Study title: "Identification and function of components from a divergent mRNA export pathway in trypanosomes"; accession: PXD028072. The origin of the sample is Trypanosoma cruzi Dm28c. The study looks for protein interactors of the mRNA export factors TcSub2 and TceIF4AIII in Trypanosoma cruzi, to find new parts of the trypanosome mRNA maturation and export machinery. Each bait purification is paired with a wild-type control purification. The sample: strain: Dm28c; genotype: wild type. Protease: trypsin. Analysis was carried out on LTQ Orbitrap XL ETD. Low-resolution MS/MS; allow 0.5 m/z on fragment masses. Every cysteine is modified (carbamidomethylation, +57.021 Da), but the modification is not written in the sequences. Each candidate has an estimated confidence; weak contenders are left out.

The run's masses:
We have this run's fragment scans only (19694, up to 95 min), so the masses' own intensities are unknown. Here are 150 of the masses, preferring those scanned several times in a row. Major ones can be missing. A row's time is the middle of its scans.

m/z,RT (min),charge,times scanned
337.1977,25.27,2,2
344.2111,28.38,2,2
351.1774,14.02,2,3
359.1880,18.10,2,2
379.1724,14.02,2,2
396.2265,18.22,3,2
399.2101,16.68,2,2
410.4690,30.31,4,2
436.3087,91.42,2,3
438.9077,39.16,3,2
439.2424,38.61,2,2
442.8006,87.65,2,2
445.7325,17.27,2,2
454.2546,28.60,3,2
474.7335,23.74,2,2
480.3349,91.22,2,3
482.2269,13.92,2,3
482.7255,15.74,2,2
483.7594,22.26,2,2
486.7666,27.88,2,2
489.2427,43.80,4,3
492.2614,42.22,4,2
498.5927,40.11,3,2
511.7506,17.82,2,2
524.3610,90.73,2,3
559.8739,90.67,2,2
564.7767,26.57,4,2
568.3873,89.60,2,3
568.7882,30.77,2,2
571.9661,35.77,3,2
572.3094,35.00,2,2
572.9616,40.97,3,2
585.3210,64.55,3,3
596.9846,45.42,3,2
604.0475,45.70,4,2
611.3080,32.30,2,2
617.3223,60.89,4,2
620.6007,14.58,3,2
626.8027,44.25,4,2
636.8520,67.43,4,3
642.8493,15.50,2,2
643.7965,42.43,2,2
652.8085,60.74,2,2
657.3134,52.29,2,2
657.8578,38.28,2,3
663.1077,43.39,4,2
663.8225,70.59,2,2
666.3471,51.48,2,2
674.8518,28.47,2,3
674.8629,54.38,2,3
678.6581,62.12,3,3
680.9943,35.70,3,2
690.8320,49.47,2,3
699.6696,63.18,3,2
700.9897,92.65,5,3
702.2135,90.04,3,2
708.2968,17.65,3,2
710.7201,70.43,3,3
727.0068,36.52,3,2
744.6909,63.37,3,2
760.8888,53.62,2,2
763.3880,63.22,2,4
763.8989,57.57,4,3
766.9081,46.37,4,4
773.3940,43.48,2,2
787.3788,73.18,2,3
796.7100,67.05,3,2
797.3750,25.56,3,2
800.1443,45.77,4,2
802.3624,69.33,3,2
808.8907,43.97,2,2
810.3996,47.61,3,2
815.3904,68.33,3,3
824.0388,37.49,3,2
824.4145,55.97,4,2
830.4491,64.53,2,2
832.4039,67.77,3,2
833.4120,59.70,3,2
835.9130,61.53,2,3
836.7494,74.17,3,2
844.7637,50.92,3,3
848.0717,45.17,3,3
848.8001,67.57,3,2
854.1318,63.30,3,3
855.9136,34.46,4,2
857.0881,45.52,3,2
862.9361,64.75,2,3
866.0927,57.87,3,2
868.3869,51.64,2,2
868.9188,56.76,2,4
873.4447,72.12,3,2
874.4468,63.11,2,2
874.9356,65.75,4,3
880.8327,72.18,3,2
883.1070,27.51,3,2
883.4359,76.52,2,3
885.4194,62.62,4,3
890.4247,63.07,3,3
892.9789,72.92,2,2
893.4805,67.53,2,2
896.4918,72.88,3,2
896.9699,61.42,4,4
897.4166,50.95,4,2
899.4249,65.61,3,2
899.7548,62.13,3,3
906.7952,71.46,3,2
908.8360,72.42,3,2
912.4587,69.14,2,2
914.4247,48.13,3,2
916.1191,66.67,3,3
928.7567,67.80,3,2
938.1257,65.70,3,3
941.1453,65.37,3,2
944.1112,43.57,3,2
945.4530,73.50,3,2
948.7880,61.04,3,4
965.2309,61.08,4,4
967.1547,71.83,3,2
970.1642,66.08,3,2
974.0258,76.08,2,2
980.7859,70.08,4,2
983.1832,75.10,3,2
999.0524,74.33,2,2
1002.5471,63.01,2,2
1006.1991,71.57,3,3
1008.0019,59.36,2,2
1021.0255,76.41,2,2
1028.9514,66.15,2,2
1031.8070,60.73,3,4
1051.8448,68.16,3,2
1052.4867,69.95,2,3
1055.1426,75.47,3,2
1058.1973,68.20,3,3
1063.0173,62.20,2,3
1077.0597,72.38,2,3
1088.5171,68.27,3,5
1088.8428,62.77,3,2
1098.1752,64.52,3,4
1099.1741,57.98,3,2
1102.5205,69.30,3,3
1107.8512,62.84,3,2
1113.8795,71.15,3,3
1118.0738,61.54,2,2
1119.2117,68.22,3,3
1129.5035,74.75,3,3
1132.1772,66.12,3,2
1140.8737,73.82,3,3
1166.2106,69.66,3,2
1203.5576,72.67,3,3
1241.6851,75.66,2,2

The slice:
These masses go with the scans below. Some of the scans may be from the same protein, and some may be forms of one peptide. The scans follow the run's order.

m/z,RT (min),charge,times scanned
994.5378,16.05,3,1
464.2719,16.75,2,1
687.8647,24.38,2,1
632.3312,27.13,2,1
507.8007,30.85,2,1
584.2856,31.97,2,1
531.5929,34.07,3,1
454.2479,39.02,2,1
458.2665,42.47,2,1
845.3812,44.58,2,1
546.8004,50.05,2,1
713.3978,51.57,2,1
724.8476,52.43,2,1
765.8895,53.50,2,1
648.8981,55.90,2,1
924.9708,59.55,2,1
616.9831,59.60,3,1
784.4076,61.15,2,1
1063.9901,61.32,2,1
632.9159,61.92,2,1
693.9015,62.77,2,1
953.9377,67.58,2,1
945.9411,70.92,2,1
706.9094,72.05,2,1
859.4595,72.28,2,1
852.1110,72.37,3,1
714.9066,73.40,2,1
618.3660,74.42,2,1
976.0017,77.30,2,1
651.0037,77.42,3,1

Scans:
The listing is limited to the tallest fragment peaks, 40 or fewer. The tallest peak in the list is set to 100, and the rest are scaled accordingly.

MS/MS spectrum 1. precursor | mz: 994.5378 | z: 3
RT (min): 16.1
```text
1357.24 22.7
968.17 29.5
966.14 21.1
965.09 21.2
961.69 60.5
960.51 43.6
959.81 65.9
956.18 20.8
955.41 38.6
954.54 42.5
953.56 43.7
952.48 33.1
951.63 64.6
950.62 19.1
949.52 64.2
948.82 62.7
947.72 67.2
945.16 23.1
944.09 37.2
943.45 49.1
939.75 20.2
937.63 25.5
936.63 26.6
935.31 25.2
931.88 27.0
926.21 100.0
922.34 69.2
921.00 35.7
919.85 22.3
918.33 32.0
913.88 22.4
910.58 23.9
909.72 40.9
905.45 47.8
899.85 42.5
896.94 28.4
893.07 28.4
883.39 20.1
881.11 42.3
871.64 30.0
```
Possible identities: unidentified

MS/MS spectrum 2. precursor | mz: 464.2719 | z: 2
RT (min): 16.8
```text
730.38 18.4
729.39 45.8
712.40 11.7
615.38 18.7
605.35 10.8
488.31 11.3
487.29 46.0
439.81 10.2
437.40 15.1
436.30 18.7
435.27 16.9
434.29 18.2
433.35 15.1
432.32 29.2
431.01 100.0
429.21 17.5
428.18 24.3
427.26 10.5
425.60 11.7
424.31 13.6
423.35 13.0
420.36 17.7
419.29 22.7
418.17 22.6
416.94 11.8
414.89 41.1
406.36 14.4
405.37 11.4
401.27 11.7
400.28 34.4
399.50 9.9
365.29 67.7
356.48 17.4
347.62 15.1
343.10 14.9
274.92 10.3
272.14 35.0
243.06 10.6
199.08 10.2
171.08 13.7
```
Possible identities:
  VVNQSKPR [0.99]
From: Uncharacterized protein (C3747_1g344, A0A2V2XNU4)
Marked peaks: 272.14 [y2], 400.28 [y3], 487.29 [y4], 615.38 [y5], 729.39 [y6], 365.29 [y6++], 414.89 [y7++], 199.08 [b2], 712.40 [y6-NH3], 424.31 [b4-NH3], 171.08 [a2], 401.27 [y3 isotope], 488.31 [y4 isotope], 730.38 [y6 isotope]

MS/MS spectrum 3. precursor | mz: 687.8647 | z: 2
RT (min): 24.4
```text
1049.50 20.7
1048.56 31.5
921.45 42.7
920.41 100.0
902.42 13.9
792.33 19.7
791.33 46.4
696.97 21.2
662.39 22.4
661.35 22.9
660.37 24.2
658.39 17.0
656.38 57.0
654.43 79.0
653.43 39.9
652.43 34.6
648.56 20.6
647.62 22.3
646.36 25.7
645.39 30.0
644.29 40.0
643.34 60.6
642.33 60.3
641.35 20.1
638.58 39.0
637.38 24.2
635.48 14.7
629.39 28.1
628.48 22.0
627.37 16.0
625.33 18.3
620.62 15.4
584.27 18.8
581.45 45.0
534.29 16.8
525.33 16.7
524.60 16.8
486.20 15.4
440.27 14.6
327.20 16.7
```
Possible identities:
  VNLKEEQTANTK [0.99]
From: Uncharacterized protein (C3747_1g344, A0A2V2XNU4)
Marked peaks: 534.29 [y5], 791.33 [y7], 920.41 [y8], 1048.56 [y9], 581.45 [y10++], 638.58 [y11++], 327.20 [b3], 584.27 [b5], 902.42 [y8-H2O], 792.33 [y7 isotope], 921.45 [y8 isotope], 1049.50 [y9 isotope]

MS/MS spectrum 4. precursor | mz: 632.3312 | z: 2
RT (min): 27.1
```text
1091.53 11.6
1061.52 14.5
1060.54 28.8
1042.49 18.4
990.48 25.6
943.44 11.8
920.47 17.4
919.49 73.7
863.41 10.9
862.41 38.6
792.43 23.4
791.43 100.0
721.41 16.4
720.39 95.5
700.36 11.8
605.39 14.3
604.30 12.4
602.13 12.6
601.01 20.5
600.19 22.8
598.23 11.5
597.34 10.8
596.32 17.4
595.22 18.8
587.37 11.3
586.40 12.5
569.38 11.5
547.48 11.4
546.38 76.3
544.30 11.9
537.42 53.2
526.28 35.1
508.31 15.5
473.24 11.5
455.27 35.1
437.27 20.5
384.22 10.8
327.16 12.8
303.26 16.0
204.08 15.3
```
Possible identities:
  TATAGAASSGSVVGK [0.99]
From: Dihydrolipoamide acetyltransferase (TCDM_04684, V5B0M9)
Marked peaks: 204.08 [y2], 303.26 [y3], 546.38 [y6], 720.39 [y8], 791.43 [y9], 919.49 [y11], 990.48 [y12], 1091.53 [y13], 473.24 [b6], 544.30 [b7], 1060.54 [b13], 537.42 [y13-H2O++], 327.16 [b4-H2O], 455.27 [b6-H2O], 526.28 [b7-H2O], 700.36 [b9-H2O], 943.44 [b12-H2O], 1042.49 [b13-H2O], 384.22 [b5-H2O or y4-H2O], 862.41 [y10 or b11], 547.48 [y6 isotope], 721.41 [y8 isotope], 792.43 [y9 isotope], 920.47 [y11 isotope], 1061.52 [b13 isotope]

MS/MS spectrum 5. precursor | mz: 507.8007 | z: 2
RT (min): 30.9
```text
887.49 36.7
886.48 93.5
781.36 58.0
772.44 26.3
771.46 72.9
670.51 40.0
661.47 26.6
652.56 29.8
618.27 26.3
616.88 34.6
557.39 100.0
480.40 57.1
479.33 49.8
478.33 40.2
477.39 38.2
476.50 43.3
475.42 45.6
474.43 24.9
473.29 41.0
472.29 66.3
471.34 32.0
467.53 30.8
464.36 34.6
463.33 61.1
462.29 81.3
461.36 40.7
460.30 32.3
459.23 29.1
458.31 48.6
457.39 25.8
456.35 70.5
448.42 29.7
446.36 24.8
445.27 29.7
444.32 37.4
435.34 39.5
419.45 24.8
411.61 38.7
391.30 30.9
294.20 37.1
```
Possible identities:
  KDTITPLAR [0.70]
  KDTLTPLAR [0.10]
  KDTLTPIAR [0.10]
The sequence fits with Ile and with Leu.
From: Putative retrotransposon hot spot (RHS) protein (C4B63_250g10, A0A2V2UJ04)
Marked peaks (first sequence): 456.35 [y4], 557.39 [y5], 670.51 [y6], 771.46 [y7], 886.48 [y8], 458.31 [b4], 457.39 [y4 isotope], 772.44 [y7 isotope], 887.49 [y8 isotope]

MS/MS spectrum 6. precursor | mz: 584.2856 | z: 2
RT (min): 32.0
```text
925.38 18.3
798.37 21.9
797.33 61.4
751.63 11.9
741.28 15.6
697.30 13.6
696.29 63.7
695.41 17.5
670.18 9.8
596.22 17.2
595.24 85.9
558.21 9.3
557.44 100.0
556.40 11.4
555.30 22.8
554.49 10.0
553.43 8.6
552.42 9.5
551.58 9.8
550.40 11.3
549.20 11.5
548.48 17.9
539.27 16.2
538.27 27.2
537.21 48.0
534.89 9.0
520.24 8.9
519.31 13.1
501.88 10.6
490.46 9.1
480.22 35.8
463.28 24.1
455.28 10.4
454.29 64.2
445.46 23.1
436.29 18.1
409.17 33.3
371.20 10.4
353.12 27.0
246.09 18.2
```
Possible identities:
  EIQTTDAYAR [0.99]
From: Putative retrotransposon hot spot (RHS) protein (C4B63_250g10, A0A2V2UJ04)
Marked peaks: 246.09 [y2], 409.17 [y3], 480.22 [y4], 595.24 [y5], 696.29 [y6], 797.33 [y7], 925.38 [y8], 371.20 [b3], 353.12 [b3-H2O], 555.30 [b5-H2O], 670.18 [b6-H2O], 741.28 [b7-H2O], 454.29 [y8-H2O++ or b4-H2O], 463.28 [y8++ or y4-NH3], 596.22 [y5 isotope], 697.30 [y6 isotope], 798.37 [y7 isotope]

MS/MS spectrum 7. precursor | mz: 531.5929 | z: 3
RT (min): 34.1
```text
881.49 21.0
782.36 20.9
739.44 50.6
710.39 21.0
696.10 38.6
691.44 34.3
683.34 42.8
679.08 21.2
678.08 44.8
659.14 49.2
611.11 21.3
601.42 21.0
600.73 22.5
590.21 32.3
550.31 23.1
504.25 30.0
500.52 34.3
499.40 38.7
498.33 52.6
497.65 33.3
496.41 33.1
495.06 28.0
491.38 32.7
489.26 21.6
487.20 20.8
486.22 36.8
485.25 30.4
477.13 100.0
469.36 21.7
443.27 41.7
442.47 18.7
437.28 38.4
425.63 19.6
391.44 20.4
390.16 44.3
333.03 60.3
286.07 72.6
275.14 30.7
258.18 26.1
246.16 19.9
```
Possible identities: no peptide assigned

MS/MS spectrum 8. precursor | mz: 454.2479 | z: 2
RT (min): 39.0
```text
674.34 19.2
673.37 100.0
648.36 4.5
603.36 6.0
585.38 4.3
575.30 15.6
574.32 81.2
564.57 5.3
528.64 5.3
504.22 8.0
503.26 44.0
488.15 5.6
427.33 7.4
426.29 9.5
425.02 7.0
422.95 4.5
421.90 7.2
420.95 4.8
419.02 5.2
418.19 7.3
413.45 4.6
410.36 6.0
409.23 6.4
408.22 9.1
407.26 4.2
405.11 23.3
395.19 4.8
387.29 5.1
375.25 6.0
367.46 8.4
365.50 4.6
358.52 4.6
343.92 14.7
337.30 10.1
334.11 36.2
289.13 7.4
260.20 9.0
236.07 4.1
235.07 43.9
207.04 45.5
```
Possible identities:
  SFVAGADIK [0.99]
From: Probable enoyl-CoA hydratase, mitochondrial (TCDM_00259, V5DTT7)
Marked peaks: 260.20 [y2], 375.25 [y3], 503.26 [y5], 574.32 [y6], 673.37 [y7], 337.30 [y7++], 235.07 [b2], 334.11 [b3], 405.11 [b4], 648.36 [b7], 207.04 [a2], 504.22 [y5 isotope], 575.30 [y6 isotope], 674.34 [y7 isotope]

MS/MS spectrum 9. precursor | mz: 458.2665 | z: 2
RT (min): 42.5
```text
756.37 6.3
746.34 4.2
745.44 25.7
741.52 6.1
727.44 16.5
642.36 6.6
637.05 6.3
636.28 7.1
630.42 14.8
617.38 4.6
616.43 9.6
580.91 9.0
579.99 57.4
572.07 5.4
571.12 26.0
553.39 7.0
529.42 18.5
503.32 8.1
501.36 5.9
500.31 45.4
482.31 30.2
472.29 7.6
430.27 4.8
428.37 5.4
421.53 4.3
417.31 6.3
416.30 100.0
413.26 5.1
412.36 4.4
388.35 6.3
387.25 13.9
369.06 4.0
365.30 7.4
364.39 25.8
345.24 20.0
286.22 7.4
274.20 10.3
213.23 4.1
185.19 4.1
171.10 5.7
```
Possible identities:
  GLDTIAAVR [0.99]
From: Probable enoyl-CoA hydratase, mitochondrial (TCDM_00259, V5DTT7)
Marked peaks: 274.20 [y2], 345.24 [y3], 416.30 [y4], 529.42 [y5], 630.42 [y6], 745.44 [y7], 171.10 [b2], 286.22 [b3], 387.25 [b4], 500.31 [b5], 642.36 [b7], 741.52 [b8], 727.44 [y7-H2O], 364.39 [y7-H2O++], 482.31 [b5-H2O], 553.39 [b6-H2O], 472.29 [a5], 417.31 [y4 isotope], 501.36 [b5 isotope], 746.34 [y7 isotope]

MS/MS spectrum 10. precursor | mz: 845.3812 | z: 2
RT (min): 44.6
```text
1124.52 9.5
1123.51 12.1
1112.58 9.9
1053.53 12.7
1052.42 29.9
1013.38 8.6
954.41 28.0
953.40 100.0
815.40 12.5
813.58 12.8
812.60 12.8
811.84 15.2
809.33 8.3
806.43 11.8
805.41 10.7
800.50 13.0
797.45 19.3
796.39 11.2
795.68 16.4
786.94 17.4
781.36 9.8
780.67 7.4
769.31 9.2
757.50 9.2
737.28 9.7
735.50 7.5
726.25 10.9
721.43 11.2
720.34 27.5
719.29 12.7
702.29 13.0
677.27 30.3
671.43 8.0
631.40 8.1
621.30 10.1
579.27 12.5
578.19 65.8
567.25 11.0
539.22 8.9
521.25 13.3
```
Possible identities:
  YSNSDAVIYVGCGER [0.99]
From: H(+)-transporting two-sector ATPase (TCDM_02498, V5BW59)
Marked peaks: 521.25 [y4], 578.19 [y5], 677.27 [y6], 953.40 [y8], 1052.42 [y9], 1123.51 [y10], 567.25 [b5], 737.28 [b7], 1013.38 [b9], 1112.58 [b10], 719.29 [b7-H2O], 539.22 [a5], 720.34 [y13++ or b7-NH3], 579.27 [y5 isotope], 954.41 [y8 isotope], 1053.53 [y9 isotope], 1124.52 [y10 isotope]

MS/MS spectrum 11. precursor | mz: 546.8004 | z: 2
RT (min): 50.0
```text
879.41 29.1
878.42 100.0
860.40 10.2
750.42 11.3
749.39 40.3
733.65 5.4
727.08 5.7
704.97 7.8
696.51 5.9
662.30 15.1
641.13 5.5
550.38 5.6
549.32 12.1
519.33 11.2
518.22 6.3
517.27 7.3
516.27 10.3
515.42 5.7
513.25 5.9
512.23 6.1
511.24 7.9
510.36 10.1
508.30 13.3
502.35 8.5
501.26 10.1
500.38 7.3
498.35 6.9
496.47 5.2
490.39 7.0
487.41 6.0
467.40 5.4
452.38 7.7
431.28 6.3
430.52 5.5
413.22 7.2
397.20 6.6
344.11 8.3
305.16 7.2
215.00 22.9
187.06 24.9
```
Possible identities:
  TLESLPFTGK [0.99]
From: Dihydrolipoamide acetyltransferase (TCDM_04684, V5B0M9)
Marked peaks: 305.16 [y3], 549.32 [y5], 662.30 [y6], 749.39 [y7], 878.42 [y8], 496.47 [y9++], 215.00 [b2], 344.11 [b3], 431.28 [b4], 860.40 [y8-H2O], 413.22 [b4-H2O], 516.27 [a5], 187.06 [a2 or y2-NH3], 550.38 [y5 isotope], 750.42 [y7 isotope], 879.41 [y8 isotope]

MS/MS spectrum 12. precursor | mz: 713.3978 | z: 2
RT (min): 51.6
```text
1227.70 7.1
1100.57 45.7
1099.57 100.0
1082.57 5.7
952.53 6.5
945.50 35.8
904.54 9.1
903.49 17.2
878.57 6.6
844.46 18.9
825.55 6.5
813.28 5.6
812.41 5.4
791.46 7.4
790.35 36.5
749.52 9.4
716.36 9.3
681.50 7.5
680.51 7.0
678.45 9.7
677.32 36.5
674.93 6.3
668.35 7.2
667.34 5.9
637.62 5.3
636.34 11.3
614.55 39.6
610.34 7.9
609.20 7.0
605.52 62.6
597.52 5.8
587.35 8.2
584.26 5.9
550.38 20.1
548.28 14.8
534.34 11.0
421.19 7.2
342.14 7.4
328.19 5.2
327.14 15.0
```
Possible identities:
  VVQPVLLENMQR [0.99]
From: Uncharacterized protein (C3747_1g344, A0A2V2XNU4)
Marked peaks: 548.28 [y4], 677.32 [y5], 790.35 [y6], 903.49 [y7], 1099.57 [y9], 550.38 [y9++], 1227.70 [y10], 614.55 [y10++], 327.14 [b3], 636.34 [b6], 749.52 [b7], 878.57 [b8], 1082.57 [y9-NH3], 605.52 [y10-H2O++], 678.45 [y5 isotope], 791.46 [y6 isotope], 904.54 [y7 isotope], 1100.57 [y9 isotope]

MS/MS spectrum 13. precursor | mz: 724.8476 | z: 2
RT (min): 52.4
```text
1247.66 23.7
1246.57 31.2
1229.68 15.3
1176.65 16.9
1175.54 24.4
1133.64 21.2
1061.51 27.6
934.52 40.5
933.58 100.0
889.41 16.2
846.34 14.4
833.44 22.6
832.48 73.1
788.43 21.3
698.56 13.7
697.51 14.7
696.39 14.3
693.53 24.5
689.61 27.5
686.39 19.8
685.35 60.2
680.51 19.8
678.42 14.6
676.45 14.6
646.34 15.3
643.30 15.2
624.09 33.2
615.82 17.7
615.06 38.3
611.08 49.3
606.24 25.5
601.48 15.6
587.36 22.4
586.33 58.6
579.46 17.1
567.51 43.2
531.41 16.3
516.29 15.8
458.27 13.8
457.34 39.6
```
Possible identities:
  AMANQTFVEFYK [0.99]
From: Probable enoyl-CoA hydratase, mitochondrial (TCDM_00259, V5DTT7)
Marked peaks: 457.34 [y3], 586.33 [y4], 685.35 [y5], 832.48 [y6], 933.58 [y7], 1061.51 [y8], 531.41 [y8++], 1175.54 [y9], 1246.57 [y10], 624.09 [y10++], 689.61 [y11++], 516.29 [b5], 579.46 [y9-H2O++], 680.51 [y11-H2O++], 846.34 [b8-NH3], 458.27 [y3 isotope], 587.36 [y4 isotope], 686.39 [y5 isotope], 833.44 [y6 isotope], 934.52 [y7 isotope], 1176.65 [y9 isotope], 1247.66 [y10 isotope]

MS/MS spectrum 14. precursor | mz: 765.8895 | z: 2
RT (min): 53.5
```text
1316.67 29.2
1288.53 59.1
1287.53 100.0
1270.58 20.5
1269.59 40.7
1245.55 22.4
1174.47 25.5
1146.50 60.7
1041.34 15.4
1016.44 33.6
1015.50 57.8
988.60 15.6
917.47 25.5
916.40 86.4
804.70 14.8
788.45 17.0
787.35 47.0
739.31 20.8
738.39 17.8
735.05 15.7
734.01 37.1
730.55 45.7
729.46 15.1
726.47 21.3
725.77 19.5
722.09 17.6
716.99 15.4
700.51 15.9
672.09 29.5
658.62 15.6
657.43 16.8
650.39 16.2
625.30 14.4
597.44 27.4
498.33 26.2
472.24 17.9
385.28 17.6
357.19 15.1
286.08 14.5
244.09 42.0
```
Possible identities:
  TIAVMVEDEADIPK [0.99]
From: Dihydrolipoamide acetyltransferase (TCDM_04684, V5B0M9)
Marked peaks: 244.09 [y2], 357.19 [y3], 472.24 [y4], 787.35 [y7], 916.40 [y8], 1015.50 [y9], 1146.50 [y10], 1245.55 [y11], 1316.67 [y12], 286.08 [b3], 385.28 [b4], 1174.47 [b11], 1287.53 [b12], 498.33 [b5-H2O], 597.44 [b6-H2O], 1269.59 [b12-H2O], 788.45 [y7 isotope], 917.47 [y8 isotope], 1016.44 [y9 isotope], 1270.58 [b12-H2O isotope], 1288.53 [b12 isotope]

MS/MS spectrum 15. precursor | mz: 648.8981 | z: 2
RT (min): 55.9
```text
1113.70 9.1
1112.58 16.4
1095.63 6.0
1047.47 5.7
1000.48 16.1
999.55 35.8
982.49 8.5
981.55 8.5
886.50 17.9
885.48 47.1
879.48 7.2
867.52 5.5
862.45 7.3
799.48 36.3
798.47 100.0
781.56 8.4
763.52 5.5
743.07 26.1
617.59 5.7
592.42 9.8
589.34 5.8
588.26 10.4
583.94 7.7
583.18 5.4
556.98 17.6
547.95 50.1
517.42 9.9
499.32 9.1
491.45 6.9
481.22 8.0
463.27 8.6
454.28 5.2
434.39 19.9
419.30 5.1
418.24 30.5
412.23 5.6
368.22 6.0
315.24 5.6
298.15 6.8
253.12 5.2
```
Possible identities:
  IALNSPLAVSLAK [0.99]
From: Probable enoyl-CoA hydratase, mitochondrial (TCDM_00259, V5DTT7)
Marked peaks: 418.24 [y4], 517.42 [y5], 588.26 [y6], 798.47 [y8], 885.48 [y9], 999.55 [y10], 1112.58 [y11], 556.98 [y11++], 592.42 [y12++], 298.15 [b3], 412.23 [b4], 879.48 [b9], 867.52 [y9-H2O], 434.39 [y9-H2O++], 981.55 [y10-H2O], 982.49 [y10-NH3], 491.45 [y10-H2O++], 1095.63 [y11-NH3], 547.95 [y11-H2O++], 481.22 [b5-H2O], 763.52 [b8-NH3], 862.45 [b9-NH3], 499.32 [b5 or y5-H2O], 419.30 [y4 isotope], 799.48 [y8 isotope], 886.50 [y9 isotope], 1000.48 [y10 isotope], 1113.70 [y11 isotope]

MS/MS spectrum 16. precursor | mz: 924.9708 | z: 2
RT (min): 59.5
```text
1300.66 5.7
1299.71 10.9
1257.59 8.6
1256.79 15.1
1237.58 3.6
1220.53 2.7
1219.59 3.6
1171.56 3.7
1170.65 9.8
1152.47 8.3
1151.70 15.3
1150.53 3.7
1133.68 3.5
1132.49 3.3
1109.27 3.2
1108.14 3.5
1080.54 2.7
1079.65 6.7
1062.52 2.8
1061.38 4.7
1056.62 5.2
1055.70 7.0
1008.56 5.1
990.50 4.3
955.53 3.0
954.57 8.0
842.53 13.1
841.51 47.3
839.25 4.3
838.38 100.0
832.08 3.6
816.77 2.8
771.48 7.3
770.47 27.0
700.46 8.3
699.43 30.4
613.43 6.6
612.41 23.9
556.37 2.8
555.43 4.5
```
Possible identities:
  YGESLEDTIAASGPAVLR [0.99]
From: Dihydrolipoamide acetyltransferase (TCDM_04684, V5B0M9)
Marked peaks: 555.43 [y5], 612.41 [y6], 699.43 [y7], 770.47 [y8], 841.51 [y9], 954.57 [y10], 1055.70 [y11], 1170.65 [y12], 1299.71 [y13], 1008.56 [b9], 1079.65 [b10], 1150.53 [b11], 1237.58 [b12], 990.50 [b9-H2O], 1132.49 [b11-H2O], 1219.59 [b12-H2O], 613.43 [y6 isotope], 700.46 [y7 isotope], 771.48 [y8 isotope], 842.53 [y9 isotope], 955.53 [y10 isotope], 1056.62 [y11 isotope], 1080.54 [b10 isotope], 1171.56 [y12 isotope], 1220.53 [b12-H2O isotope], 1300.66 [y13 isotope]

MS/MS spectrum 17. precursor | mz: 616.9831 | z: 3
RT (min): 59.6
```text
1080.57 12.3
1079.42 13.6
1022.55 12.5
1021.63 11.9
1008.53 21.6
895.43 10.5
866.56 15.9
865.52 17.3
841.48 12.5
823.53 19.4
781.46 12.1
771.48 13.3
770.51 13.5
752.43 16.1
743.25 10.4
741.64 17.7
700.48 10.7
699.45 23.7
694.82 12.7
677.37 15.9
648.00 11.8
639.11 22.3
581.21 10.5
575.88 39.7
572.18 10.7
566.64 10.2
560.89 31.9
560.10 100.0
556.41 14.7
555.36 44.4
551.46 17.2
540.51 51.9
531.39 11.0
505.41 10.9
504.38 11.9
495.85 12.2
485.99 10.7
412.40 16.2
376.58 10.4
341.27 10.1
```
The same neutral mass as scan 16, in a different charge state and at about the same time. The peaks in common include that scan's b9, b10, y5, y7, y8 and y9.
Possible identities:
  YGESLEDTIAASGPAVLR [0.90]
From: Dihydrolipoamide acetyltransferase (TCDM_04684, V5B0M9)
Marked peaks: 555.36 [y5], 699.45 [y7], 770.51 [y8], 841.48 [y9], 895.43 [b8], 1008.53 [b9], 1079.42 [b10], 540.51 [b10++], 575.88 [b11++], 648.00 [b13++], 781.46 [b16++], 752.43 [y8-H2O], 823.53 [y9-H2O], 412.40 [y9-H2O++], 495.85 [b9-H2O++], 531.39 [b10-H2O++], 556.41 [y5 isotope], 700.48 [y7 isotope]

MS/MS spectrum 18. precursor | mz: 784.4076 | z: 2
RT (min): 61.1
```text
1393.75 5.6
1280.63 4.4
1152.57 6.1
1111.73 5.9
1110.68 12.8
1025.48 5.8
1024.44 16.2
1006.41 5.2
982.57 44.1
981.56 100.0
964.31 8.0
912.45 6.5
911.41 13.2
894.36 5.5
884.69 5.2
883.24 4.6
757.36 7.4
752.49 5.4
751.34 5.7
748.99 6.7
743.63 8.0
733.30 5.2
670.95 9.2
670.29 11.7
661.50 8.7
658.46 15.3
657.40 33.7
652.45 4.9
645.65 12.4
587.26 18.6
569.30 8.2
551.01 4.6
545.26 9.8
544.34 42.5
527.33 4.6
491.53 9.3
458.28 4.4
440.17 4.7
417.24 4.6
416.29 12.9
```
Possible identities:
  DLGGDEPNLLQQLR [0.99]
From: Eukaryotic translation initiation factor 6 (EIF6, Q4E097)
Marked peaks: 416.29 [y3], 544.34 [y4], 657.40 [y5], 884.69 [y7], 981.56 [y8], 491.53 [y8++], 1110.68 [y9], 670.29 [y12++], 458.28 [b5], 587.26 [b6], 911.41 [b9], 1024.44 [b10], 1152.57 [b11], 1280.63 [b12], 1393.75 [b13], 527.33 [y4-NH3], 661.50 [y12-H2O++], 440.17 [b5-H2O], 569.30 [b6-H2O], 894.36 [b9-NH3], 1006.41 [b10-H2O], 417.24 [y3 isotope], 545.26 [y4 isotope], 658.46 [y5 isotope], 912.45 [b9 isotope], 982.57 [y8 isotope], 1025.48 [b10 isotope], 1111.73 [y9 isotope]

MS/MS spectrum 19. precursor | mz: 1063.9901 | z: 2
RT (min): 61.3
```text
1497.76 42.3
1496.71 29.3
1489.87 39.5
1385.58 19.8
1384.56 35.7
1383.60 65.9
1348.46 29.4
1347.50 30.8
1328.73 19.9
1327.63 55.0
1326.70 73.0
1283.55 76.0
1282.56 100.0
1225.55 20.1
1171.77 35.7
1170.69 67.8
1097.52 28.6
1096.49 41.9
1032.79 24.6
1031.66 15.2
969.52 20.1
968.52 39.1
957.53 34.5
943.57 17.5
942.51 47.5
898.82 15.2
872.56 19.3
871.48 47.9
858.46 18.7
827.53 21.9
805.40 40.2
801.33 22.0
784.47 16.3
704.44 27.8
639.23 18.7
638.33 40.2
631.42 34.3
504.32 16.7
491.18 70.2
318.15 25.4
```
Possible identities:
  AMEWILTGEQYTAEEAER [0.99]
From: Probable enoyl-CoA hydratase, mitochondrial (TCDM_00259, V5DTT7)
Marked peaks: 504.32 [y4], 704.44 [y6], 805.40 [y7], 968.52 [y8], 1096.49 [y9], 1225.55 [y10], 1282.56 [y11], 1383.60 [y12], 1496.71 [y13], 898.82 [y15++], 631.42 [b5], 1031.66 [b9], 827.53 [b7-H2O], 969.52 [y8 isotope], 1097.52 [y9 isotope], 1283.55 [y11 isotope], 1384.56 [y12 isotope]

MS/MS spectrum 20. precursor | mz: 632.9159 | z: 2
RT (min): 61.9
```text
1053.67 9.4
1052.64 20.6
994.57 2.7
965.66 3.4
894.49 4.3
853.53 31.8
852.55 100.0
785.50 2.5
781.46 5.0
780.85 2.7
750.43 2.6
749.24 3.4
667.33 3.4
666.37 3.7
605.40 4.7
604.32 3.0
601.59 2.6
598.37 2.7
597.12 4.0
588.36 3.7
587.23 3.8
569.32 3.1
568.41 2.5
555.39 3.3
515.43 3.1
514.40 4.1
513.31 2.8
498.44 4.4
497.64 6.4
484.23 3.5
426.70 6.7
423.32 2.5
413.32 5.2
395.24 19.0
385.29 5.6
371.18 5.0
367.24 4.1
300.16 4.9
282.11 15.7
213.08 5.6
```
Possible identities:
  IVSIPLSPVVLK [0.90]
From: HECT-type E3 ubiquitin transferase (C4B63_17g98, A0A2V2VKM0)
Marked peaks: 555.39 [y5], 852.55 [y8], 965.66 [y9], 1052.64 [y10], 213.08 [b2], 300.16 [b3], 413.32 [b4], 282.11 [b3-H2O], 395.24 [b4-H2O], 605.40 [b6-H2O], 385.29 [a4], 853.53 [y8 isotope], 1053.67 [y10 isotope]

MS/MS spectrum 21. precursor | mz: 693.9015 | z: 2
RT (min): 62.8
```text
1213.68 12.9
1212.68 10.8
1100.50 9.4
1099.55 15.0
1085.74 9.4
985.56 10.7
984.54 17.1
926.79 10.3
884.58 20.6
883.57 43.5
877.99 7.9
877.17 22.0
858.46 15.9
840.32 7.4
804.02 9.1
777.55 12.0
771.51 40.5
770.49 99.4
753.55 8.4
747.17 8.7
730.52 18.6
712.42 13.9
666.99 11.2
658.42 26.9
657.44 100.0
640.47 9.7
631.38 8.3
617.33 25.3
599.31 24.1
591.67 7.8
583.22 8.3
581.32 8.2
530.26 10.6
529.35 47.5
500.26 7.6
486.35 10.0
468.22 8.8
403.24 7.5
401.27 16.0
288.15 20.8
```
Possible identities:
  VSDTTLLQQLIR [0.99]
From: Dihydrolipoamide acetyltransferase (TCDM_04684, V5B0M9)
Marked peaks: 288.15 [y2], 401.27 [y3], 529.35 [y4], 657.44 [y5], 770.49 [y6], 883.57 [y7], 984.54 [y8], 1085.74 [y9], 403.24 [b4], 617.33 [b6], 730.52 [b7], 858.46 [b8], 1099.55 [b10], 1212.68 [b11], 640.47 [y5-NH3], 753.55 [y6-NH3], 591.67 [y10-H2O++], 486.35 [b5-H2O], 599.31 [b6-H2O], 712.42 [b7-H2O], 840.32 [b8-H2O], 530.26 [y4 isotope], 658.42 [y5 isotope], 771.51 [y6 isotope], 884.58 [y7 isotope], 985.56 [y8 isotope], 1100.50 [b10 isotope]

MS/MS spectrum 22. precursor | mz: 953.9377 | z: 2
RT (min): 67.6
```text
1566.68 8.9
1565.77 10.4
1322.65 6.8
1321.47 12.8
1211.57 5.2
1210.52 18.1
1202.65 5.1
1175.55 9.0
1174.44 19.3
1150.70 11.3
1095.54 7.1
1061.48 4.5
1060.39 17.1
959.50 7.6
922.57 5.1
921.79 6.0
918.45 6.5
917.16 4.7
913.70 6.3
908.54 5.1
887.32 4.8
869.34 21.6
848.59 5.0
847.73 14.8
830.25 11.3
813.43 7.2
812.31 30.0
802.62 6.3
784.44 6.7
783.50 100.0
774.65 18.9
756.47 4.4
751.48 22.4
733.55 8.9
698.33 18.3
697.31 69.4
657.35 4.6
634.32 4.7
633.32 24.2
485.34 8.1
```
Possible identities:
  VLEPFFNTFDPDYM[Oxidation]R [0.99]
From: H(+)-transporting two-sector ATPase (TCDM_02498, V5BW59)
Marked peaks: 485.34 [y3], 697.31 [y5], 812.31 [y6], 959.50 [y7], 1060.39 [y8], 1174.44 [y9], 1321.47 [y10], 1565.77 [y12], 783.50 [y12++], 733.55 [b6], 1095.54 [b9], 1210.52 [b10], 830.25 [b7-NH3], 847.73 [y13++ or b7], 698.33 [y5 isotope], 813.43 [y6 isotope], 1061.48 [y8 isotope], 1175.55 [y9 isotope], 1211.57 [b10 isotope], 1322.65 [y10 isotope], 1566.68 [y12 isotope]

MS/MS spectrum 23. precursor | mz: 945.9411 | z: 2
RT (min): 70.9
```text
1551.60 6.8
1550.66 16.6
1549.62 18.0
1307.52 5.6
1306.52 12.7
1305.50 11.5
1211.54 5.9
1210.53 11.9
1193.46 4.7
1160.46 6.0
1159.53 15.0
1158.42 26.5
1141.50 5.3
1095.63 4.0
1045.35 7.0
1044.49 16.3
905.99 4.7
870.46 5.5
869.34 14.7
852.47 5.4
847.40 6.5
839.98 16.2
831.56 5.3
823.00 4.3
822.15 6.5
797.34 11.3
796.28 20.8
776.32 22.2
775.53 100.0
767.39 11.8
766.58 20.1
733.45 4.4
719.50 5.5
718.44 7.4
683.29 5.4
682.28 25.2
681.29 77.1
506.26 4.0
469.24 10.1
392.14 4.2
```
Compared with scan 22, the neutral mass is about 15.99 Da lighter. The peaks in common include scan 22's b6, b9 and b10. Shifted by that mass: that scan's y3 to 469.24, y5 to 681.29, y6 to 796.28, y8 to 1044.49, y9 to 1158.42.
Possible identities:
  VLEPFFNTFDPDYMR [0.99]
From: H(+)-transporting two-sector ATPase (TCDM_02498, V5BW59)
Marked peaks: 469.24 [y3], 681.29 [y5], 796.28 [y6], 1044.49 [y8], 1158.42 [y9], 1305.50 [y10], 1549.62 [y12], 775.53 [y12++], 839.98 [y13++], 733.45 [b6], 847.40 [b7], 1095.63 [b9], 1210.53 [b10], 1141.50 [y9-NH3], 766.58 [y12-H2O++], 1193.46 [b10-NH3], 682.28 [y5 isotope], 797.34 [y6 isotope], 1045.35 [y8 isotope], 1159.53 [y9 isotope], 1211.54 [b10 isotope], 1550.66 [y12 isotope]

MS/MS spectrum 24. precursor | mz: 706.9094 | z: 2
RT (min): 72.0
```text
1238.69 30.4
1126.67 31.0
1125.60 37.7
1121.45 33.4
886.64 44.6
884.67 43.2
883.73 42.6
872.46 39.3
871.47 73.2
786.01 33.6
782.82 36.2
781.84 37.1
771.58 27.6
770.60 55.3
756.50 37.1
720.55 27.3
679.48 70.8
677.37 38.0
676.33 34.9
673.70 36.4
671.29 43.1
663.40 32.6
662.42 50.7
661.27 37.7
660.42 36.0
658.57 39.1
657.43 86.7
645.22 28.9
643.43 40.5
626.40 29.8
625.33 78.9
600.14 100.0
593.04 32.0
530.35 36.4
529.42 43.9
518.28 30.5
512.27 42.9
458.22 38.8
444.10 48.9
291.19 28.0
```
Against scan 21, this peptide measures about 26.02 Da heavier. Recurring here: scan 21's y4, y5, y6 and y7. Shifted by that mass: scan 21's b6 to 643.43, b7 to 756.50, b8 to 884.67, b10 to 1125.60, b11 to 1238.69.
Possible identities:
  [Delta:H(2)C(2)]-VSDTTLLQQLIR [0.85]
  something unlisted [0.15]
From: Dihydrolipoamide acetyltransferase (TCDM_04684, V5B0M9)
Marked peaks: 529.42 [y4], 657.43 [y5], 770.60 [y6], 883.73 [y7], 643.43 [b6], 756.50 [b7], 884.67 [b8], 1125.60 [b10], 1238.69 [b11], 658.57 [y5 isotope], 771.58 [y6 isotope], 1126.67 [b10 isotope]

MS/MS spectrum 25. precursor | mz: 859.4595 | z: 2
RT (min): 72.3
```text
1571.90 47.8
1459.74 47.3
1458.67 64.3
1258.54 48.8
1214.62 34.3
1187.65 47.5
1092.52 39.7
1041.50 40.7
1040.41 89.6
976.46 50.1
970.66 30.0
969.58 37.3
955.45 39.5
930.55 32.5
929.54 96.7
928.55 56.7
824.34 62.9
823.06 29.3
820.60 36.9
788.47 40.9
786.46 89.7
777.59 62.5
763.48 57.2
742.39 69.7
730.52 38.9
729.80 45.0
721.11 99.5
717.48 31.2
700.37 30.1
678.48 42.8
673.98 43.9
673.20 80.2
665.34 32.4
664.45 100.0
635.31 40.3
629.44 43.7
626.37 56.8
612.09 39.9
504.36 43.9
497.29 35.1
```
Possible identities:
  KQNEEIINAFASLLQ [0.99]
From: H(+)-transporting two-sector ATPase (TCDM_02498, V5BW59)
Marked peaks: 678.48 [y6], 976.46 [y9], 629.44 [b5], 742.39 [b6], 969.58 [b8], 1040.41 [b9], 1187.65 [b10], 1258.54 [b11], 1458.67 [b13], 1571.90 [b14], 1041.50 [b9 isotope], 1459.74 [b13 isotope]

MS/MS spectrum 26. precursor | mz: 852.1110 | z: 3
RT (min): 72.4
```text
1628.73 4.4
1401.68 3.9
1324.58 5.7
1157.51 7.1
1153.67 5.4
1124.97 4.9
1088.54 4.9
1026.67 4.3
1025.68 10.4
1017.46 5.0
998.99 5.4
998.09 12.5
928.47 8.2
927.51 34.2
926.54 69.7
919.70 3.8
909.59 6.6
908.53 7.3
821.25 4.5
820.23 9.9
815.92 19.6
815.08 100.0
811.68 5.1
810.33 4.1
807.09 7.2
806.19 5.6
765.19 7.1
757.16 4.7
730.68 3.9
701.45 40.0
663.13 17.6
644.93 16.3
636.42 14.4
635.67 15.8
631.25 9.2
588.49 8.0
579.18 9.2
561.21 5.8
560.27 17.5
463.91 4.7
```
Possible identities:
  TPAQDM[Oxidation]DEIASLLQVPVVAGTINR [0.90]
From: Eukaryotic translation initiation factor 6 (EIF6, Q4E097) (or a close relative)
Marked peaks: 560.27 [y5], 631.25 [y6], 926.54 [y9], 463.91 [y9++], 1025.68 [y10], 1153.67 [y11], 1017.46 [b9], 1088.54 [b10], 588.49 [b11++], 644.93 [b12++], 1401.68 [b13], 701.45 [b13++], 1628.73 [b15], 815.08 [b15++], 998.09 [b19++], 908.53 [y9-H2O], 757.16 [b7-H2O], 1157.51 [b11-H2O], 635.67 [b12-H2O++], 561.21 [y5 isotope], 927.51 [y9 isotope]

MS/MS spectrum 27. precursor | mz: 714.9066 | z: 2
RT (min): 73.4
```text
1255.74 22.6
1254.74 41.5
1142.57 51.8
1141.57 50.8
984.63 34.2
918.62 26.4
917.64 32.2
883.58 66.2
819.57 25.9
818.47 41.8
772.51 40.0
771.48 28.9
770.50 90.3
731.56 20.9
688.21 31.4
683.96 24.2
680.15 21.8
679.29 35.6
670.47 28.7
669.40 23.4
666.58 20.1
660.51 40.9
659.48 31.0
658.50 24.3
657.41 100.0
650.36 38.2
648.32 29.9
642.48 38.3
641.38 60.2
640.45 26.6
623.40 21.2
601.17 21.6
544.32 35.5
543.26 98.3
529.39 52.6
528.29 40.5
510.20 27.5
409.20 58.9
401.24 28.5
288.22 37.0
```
Against scan 21, this peptide measures about 42.01 Da heavier. Recurring here: that scan's y2, y3, y4, y5, y6, y7 and y8. Shifted by that mass: scan 21's b6 to 659.48, b7 to 772.51, b10 to 1141.57, b11 to 1254.74.
Possible identities:
  [Acetyl]-VSDTTLLQQLIR [0.85]
  something unlisted [0.15]
From: Dihydrolipoamide acetyltransferase (TCDM_04684, V5B0M9)
Marked peaks: 288.22 [y2], 401.24 [y3], 529.39 [y4], 657.41 [y5], 770.50 [y6], 883.58 [y7], 984.63 [y8], 543.26 [y9++], 601.17 [y10++], 659.48 [b6], 772.51 [b7], 1141.57 [b10], 1254.74 [b11], 640.45 [y5-NH3], 528.29 [b5-H2O], 658.50 [y5 isotope], 771.48 [y6 isotope], 1255.74 [b11 isotope]

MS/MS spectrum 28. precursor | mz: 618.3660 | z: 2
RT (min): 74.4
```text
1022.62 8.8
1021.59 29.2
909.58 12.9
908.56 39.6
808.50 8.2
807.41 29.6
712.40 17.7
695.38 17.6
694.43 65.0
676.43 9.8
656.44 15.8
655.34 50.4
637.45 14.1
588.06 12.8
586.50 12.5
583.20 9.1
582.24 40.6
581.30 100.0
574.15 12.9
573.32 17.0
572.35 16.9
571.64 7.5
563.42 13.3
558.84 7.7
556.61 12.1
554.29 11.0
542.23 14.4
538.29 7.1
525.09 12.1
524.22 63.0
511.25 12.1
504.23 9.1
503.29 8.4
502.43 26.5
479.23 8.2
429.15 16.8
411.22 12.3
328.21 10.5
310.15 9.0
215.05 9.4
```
Possible identities:
  DVLTLLGTIYK [0.99]
From: HECT-type E3 ubiquitin transferase (C4B63_17g98, A0A2V2VKM0)
Marked peaks: 524.22 [y4], 581.30 [y5], 694.43 [y6], 807.41 [y7], 908.56 [y8], 1021.59 [y9], 511.25 [y9++], 215.05 [b2], 328.21 [b3], 429.15 [b4], 542.23 [b5], 655.34 [b6], 712.40 [b7], 502.43 [y9-H2O++], 411.22 [b4-H2O], 310.15 [y2 or b3-H2O], 525.09 [y4 isotope], 582.24 [y5 isotope], 656.44 [b6 isotope], 695.38 [y6 isotope], 808.50 [y7 isotope], 909.58 [y8 isotope], 1022.62 [y9 isotope]

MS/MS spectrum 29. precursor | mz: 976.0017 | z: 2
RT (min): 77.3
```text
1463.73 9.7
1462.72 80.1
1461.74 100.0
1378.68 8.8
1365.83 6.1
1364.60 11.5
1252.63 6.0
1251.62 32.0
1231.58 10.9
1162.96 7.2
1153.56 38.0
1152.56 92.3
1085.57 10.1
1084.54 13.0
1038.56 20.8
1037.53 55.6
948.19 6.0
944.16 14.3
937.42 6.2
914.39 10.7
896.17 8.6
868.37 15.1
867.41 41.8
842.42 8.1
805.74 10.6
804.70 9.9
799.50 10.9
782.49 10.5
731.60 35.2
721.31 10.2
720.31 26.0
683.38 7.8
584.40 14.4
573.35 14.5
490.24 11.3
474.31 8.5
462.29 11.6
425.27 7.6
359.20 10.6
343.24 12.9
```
Possible identities:
  VENFPLVDGLFFVDSPR [0.99]
From: Putative retrotransposon hot spot (RHS) protein (C4B63_250g10, A0A2V2UJ04)
Marked peaks: 359.20 [y3], 474.31 [y4], 573.35 [y5], 720.31 [y6], 867.41 [y7], 1037.53 [y9], 1152.56 [y10], 1251.62 [y11], 1364.60 [y12], 1461.74 [y13], 731.60 [y13++], 343.24 [b3], 490.24 [b4], 799.50 [b7], 914.39 [b8], 1084.54 [b10], 1231.58 [b11], 1378.68 [b12], 683.38 [b6-NH3], 782.49 [b7-NH3], 462.29 [a4], 721.31 [y6 isotope], 868.37 [y7 isotope], 1038.56 [y9 isotope], 1085.57 [b10 isotope], 1153.56 [y10 isotope], 1252.63 [y11 isotope], 1462.72 [y13 isotope]

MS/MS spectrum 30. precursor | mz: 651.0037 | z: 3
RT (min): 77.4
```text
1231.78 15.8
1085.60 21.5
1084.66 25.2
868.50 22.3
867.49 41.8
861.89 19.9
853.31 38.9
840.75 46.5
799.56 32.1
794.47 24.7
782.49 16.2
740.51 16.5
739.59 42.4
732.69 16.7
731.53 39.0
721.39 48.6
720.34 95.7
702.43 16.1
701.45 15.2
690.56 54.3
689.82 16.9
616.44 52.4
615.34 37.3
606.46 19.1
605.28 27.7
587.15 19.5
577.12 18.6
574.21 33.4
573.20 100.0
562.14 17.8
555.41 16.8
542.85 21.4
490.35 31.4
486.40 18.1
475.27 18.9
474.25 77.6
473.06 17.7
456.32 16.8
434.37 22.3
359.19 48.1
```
The same neutral mass as scan 29, in a different charge state and at about the same time. The peaks in common include that scan's b10, b11, y3, y4, y5, y6, y7 and y13++.
Possible identities:
  VENFPLVDGLFFVDSPR [0.99]
From: Putative retrotransposon hot spot (RHS) protein (C4B63_250g10, A0A2V2UJ04)
Marked peaks: 359.19 [y3], 474.25 [y4], 573.20 [y5], 720.34 [y6], 867.49 [y7], 434.37 [y7++], 577.12 [y10++], 731.53 [y13++], 861.89 [y15++], 490.35 [b4], 587.15 [b5], 799.56 [b7], 486.40 [b9++], 1084.66 [b10], 542.85 [b10++], 1231.78 [b11], 616.44 [b11++], 689.82 [b12++], 739.59 [b13++], 840.75 [b15++], 456.32 [y4-H2O], 555.41 [y5-H2O], 702.43 [y6-H2O], 782.49 [b7-NH3], 475.27 [y4 isotope], 574.21 [y5 isotope], 721.39 [y6 isotope], 868.50 [y7 isotope], 1085.60 [b10 isotope]

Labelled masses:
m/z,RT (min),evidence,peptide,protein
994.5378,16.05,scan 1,no label,-
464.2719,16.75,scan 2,VVNQSKPR,Uncharacterized protein (A0A2V2XNU4)
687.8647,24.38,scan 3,VNLKEEQTANTK,Uncharacterized protein (A0A2V2XNU4)
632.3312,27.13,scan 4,TATAGAASSGSVVGK,Dihydrolipoamide acetyltransferase (V5B0M9)
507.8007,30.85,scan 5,KDTITPLAR (I or L uncertain),Putative retrotransposon hot spot (RHS) protein (A0A2V2UJ04)
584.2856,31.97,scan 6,EIQTTDAYAR,Putative retrotransposon hot spot (RHS) protein (A0A2V2UJ04)
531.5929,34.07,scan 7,no label,-
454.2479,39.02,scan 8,SFVAGADIK,"Probable enoyl-CoA hydratase, mitochondrial (V5DTT7)"
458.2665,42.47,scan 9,GLDTIAAVR,"Probable enoyl-CoA hydratase, mitochondrial (V5DTT7)"
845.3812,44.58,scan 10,YSNSDAVIYVGCGER,H(+)-transporting two-sector ATPase (V5BW59)
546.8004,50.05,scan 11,TLESLPFTGK,Dihydrolipoamide acetyltransferase (V5B0M9)
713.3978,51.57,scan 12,VVQPVLLENMQR,Uncharacterized protein (A0A2V2XNU4)
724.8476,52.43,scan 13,AMANQTFVEFYK,"Probable enoyl-CoA hydratase, mitochondrial (V5DTT7)"
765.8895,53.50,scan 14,TIAVMVEDEADIPK,Dihydrolipoamide acetyltransferase (V5B0M9)
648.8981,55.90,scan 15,IALNSPLAVSLAK,"Probable enoyl-CoA hydratase, mitochondrial (V5DTT7)"
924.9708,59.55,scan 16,YGESLEDTIAASGPAVLR,Dihydrolipoamide acetyltransferase (V5B0M9)
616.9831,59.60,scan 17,YGESLEDTIAASGPAVLR,Dihydrolipoamide acetyltransferase (V5B0M9)
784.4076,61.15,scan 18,DLGGDEPNLLQQLR,EIF6
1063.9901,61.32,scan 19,AMEWILTGEQYTAEEAER,"Probable enoyl-CoA hydratase, mitochondrial (V5DTT7)"
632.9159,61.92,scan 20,IVSIPLSPVVLK,HECT-type E3 ubiquitin transferase (A0A2V2VKM0)
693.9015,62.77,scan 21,VSDTTLLQQLIR,Dihydrolipoamide acetyltransferase (V5B0M9)
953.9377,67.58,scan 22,VLEPFFNTFDPDYM[Oxidation]R,H(+)-transporting two-sector ATPase (V5BW59)
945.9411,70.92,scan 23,VLEPFFNTFDPDYMR,H(+)-transporting two-sector ATPase (V5BW59)
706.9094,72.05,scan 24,[Delta:H(2)C(2)]-VSDTTLLQQLIR,Dihydrolipoamide acetyltransferase (V5B0M9)
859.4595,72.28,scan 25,KQNEEIINAFASLLQ,H(+)-transporting two-sector ATPase (V5BW59)
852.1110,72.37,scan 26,TPAQDM[Oxidation]DEIASLLQVPVVAGTINR,EIF6 (or a close relative)
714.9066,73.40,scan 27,[Acetyl]-VSDTTLLQQLIR,Dihydrolipoamide acetyltransferase (V5B0M9)
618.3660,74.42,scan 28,DVLTLLGTIYK,HECT-type E3 ubiquitin transferase (A0A2V2VKM0)
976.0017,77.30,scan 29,VENFPLVDGLFFVDSPR,Putative retrotransposon hot spot (RHS) protein (A0A2V2UJ04)
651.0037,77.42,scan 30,VENFPLVDGLFFVDSPR,Putative retrotransposon hot spot (RHS) protein (A0A2V2UJ04)

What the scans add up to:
- Scans 2, 3 and 12: 3 peptides of Uncharacterized protein (C3747_1g344, A0A2V2XNU4). These scans cover residues 82-93, 126-133 and 173-184 of its 206 residues.
- Scans 4, 11, 14, 16, 17, 21, 24 and 27: 5 peptides of Dihydrolipoamide acetyltransferase (TCDM_04684, V5B0M9). These scans cover residues 82-95, 135-152, 161-170, 219-233 and 242-253 of its 269 residues.
- Scans 5, 6, 29 and 30: 3 peptides of Putative retrotransposon hot spot (RHS) protein (C4B63_250g10, A0A2V2UJ04). These scans cover residues 201-209, 295-304 and 842-858 of its 962 residues.
- Scans 8, 9, 13, 15 and 19: 5 peptides of Probable enoyl-CoA hydratase, mitochondrial (TCDM_00259, V5DTT7). These scans cover residues 70-90, 96-104, 165-182 and 206-218 of its 267 residues.
- Scans 10, 22, 23 and 25: 3 peptides of H(+)-transporting two-sector ATPase (TCDM_02498, V5BW59). These scans cover residues 261-275, 455-469 and 596-610 of its 610 residues.
- Scans 18 and 26: 2 peptides of Eukaryotic translation initiation factor 6 (EIF6, Q4E097). These scans cover residues 165-188 and 227-240 of its 248 residues. 1 of the peptides could also come from a close relative.
- Scans 20 and 28: 2 peptides of HECT-type E3 ubiquitin transferase (C4B63_17g98, A0A2V2VKM0). These scans cover residues 1120-1130 and 1368-1379 of its 1632 residues.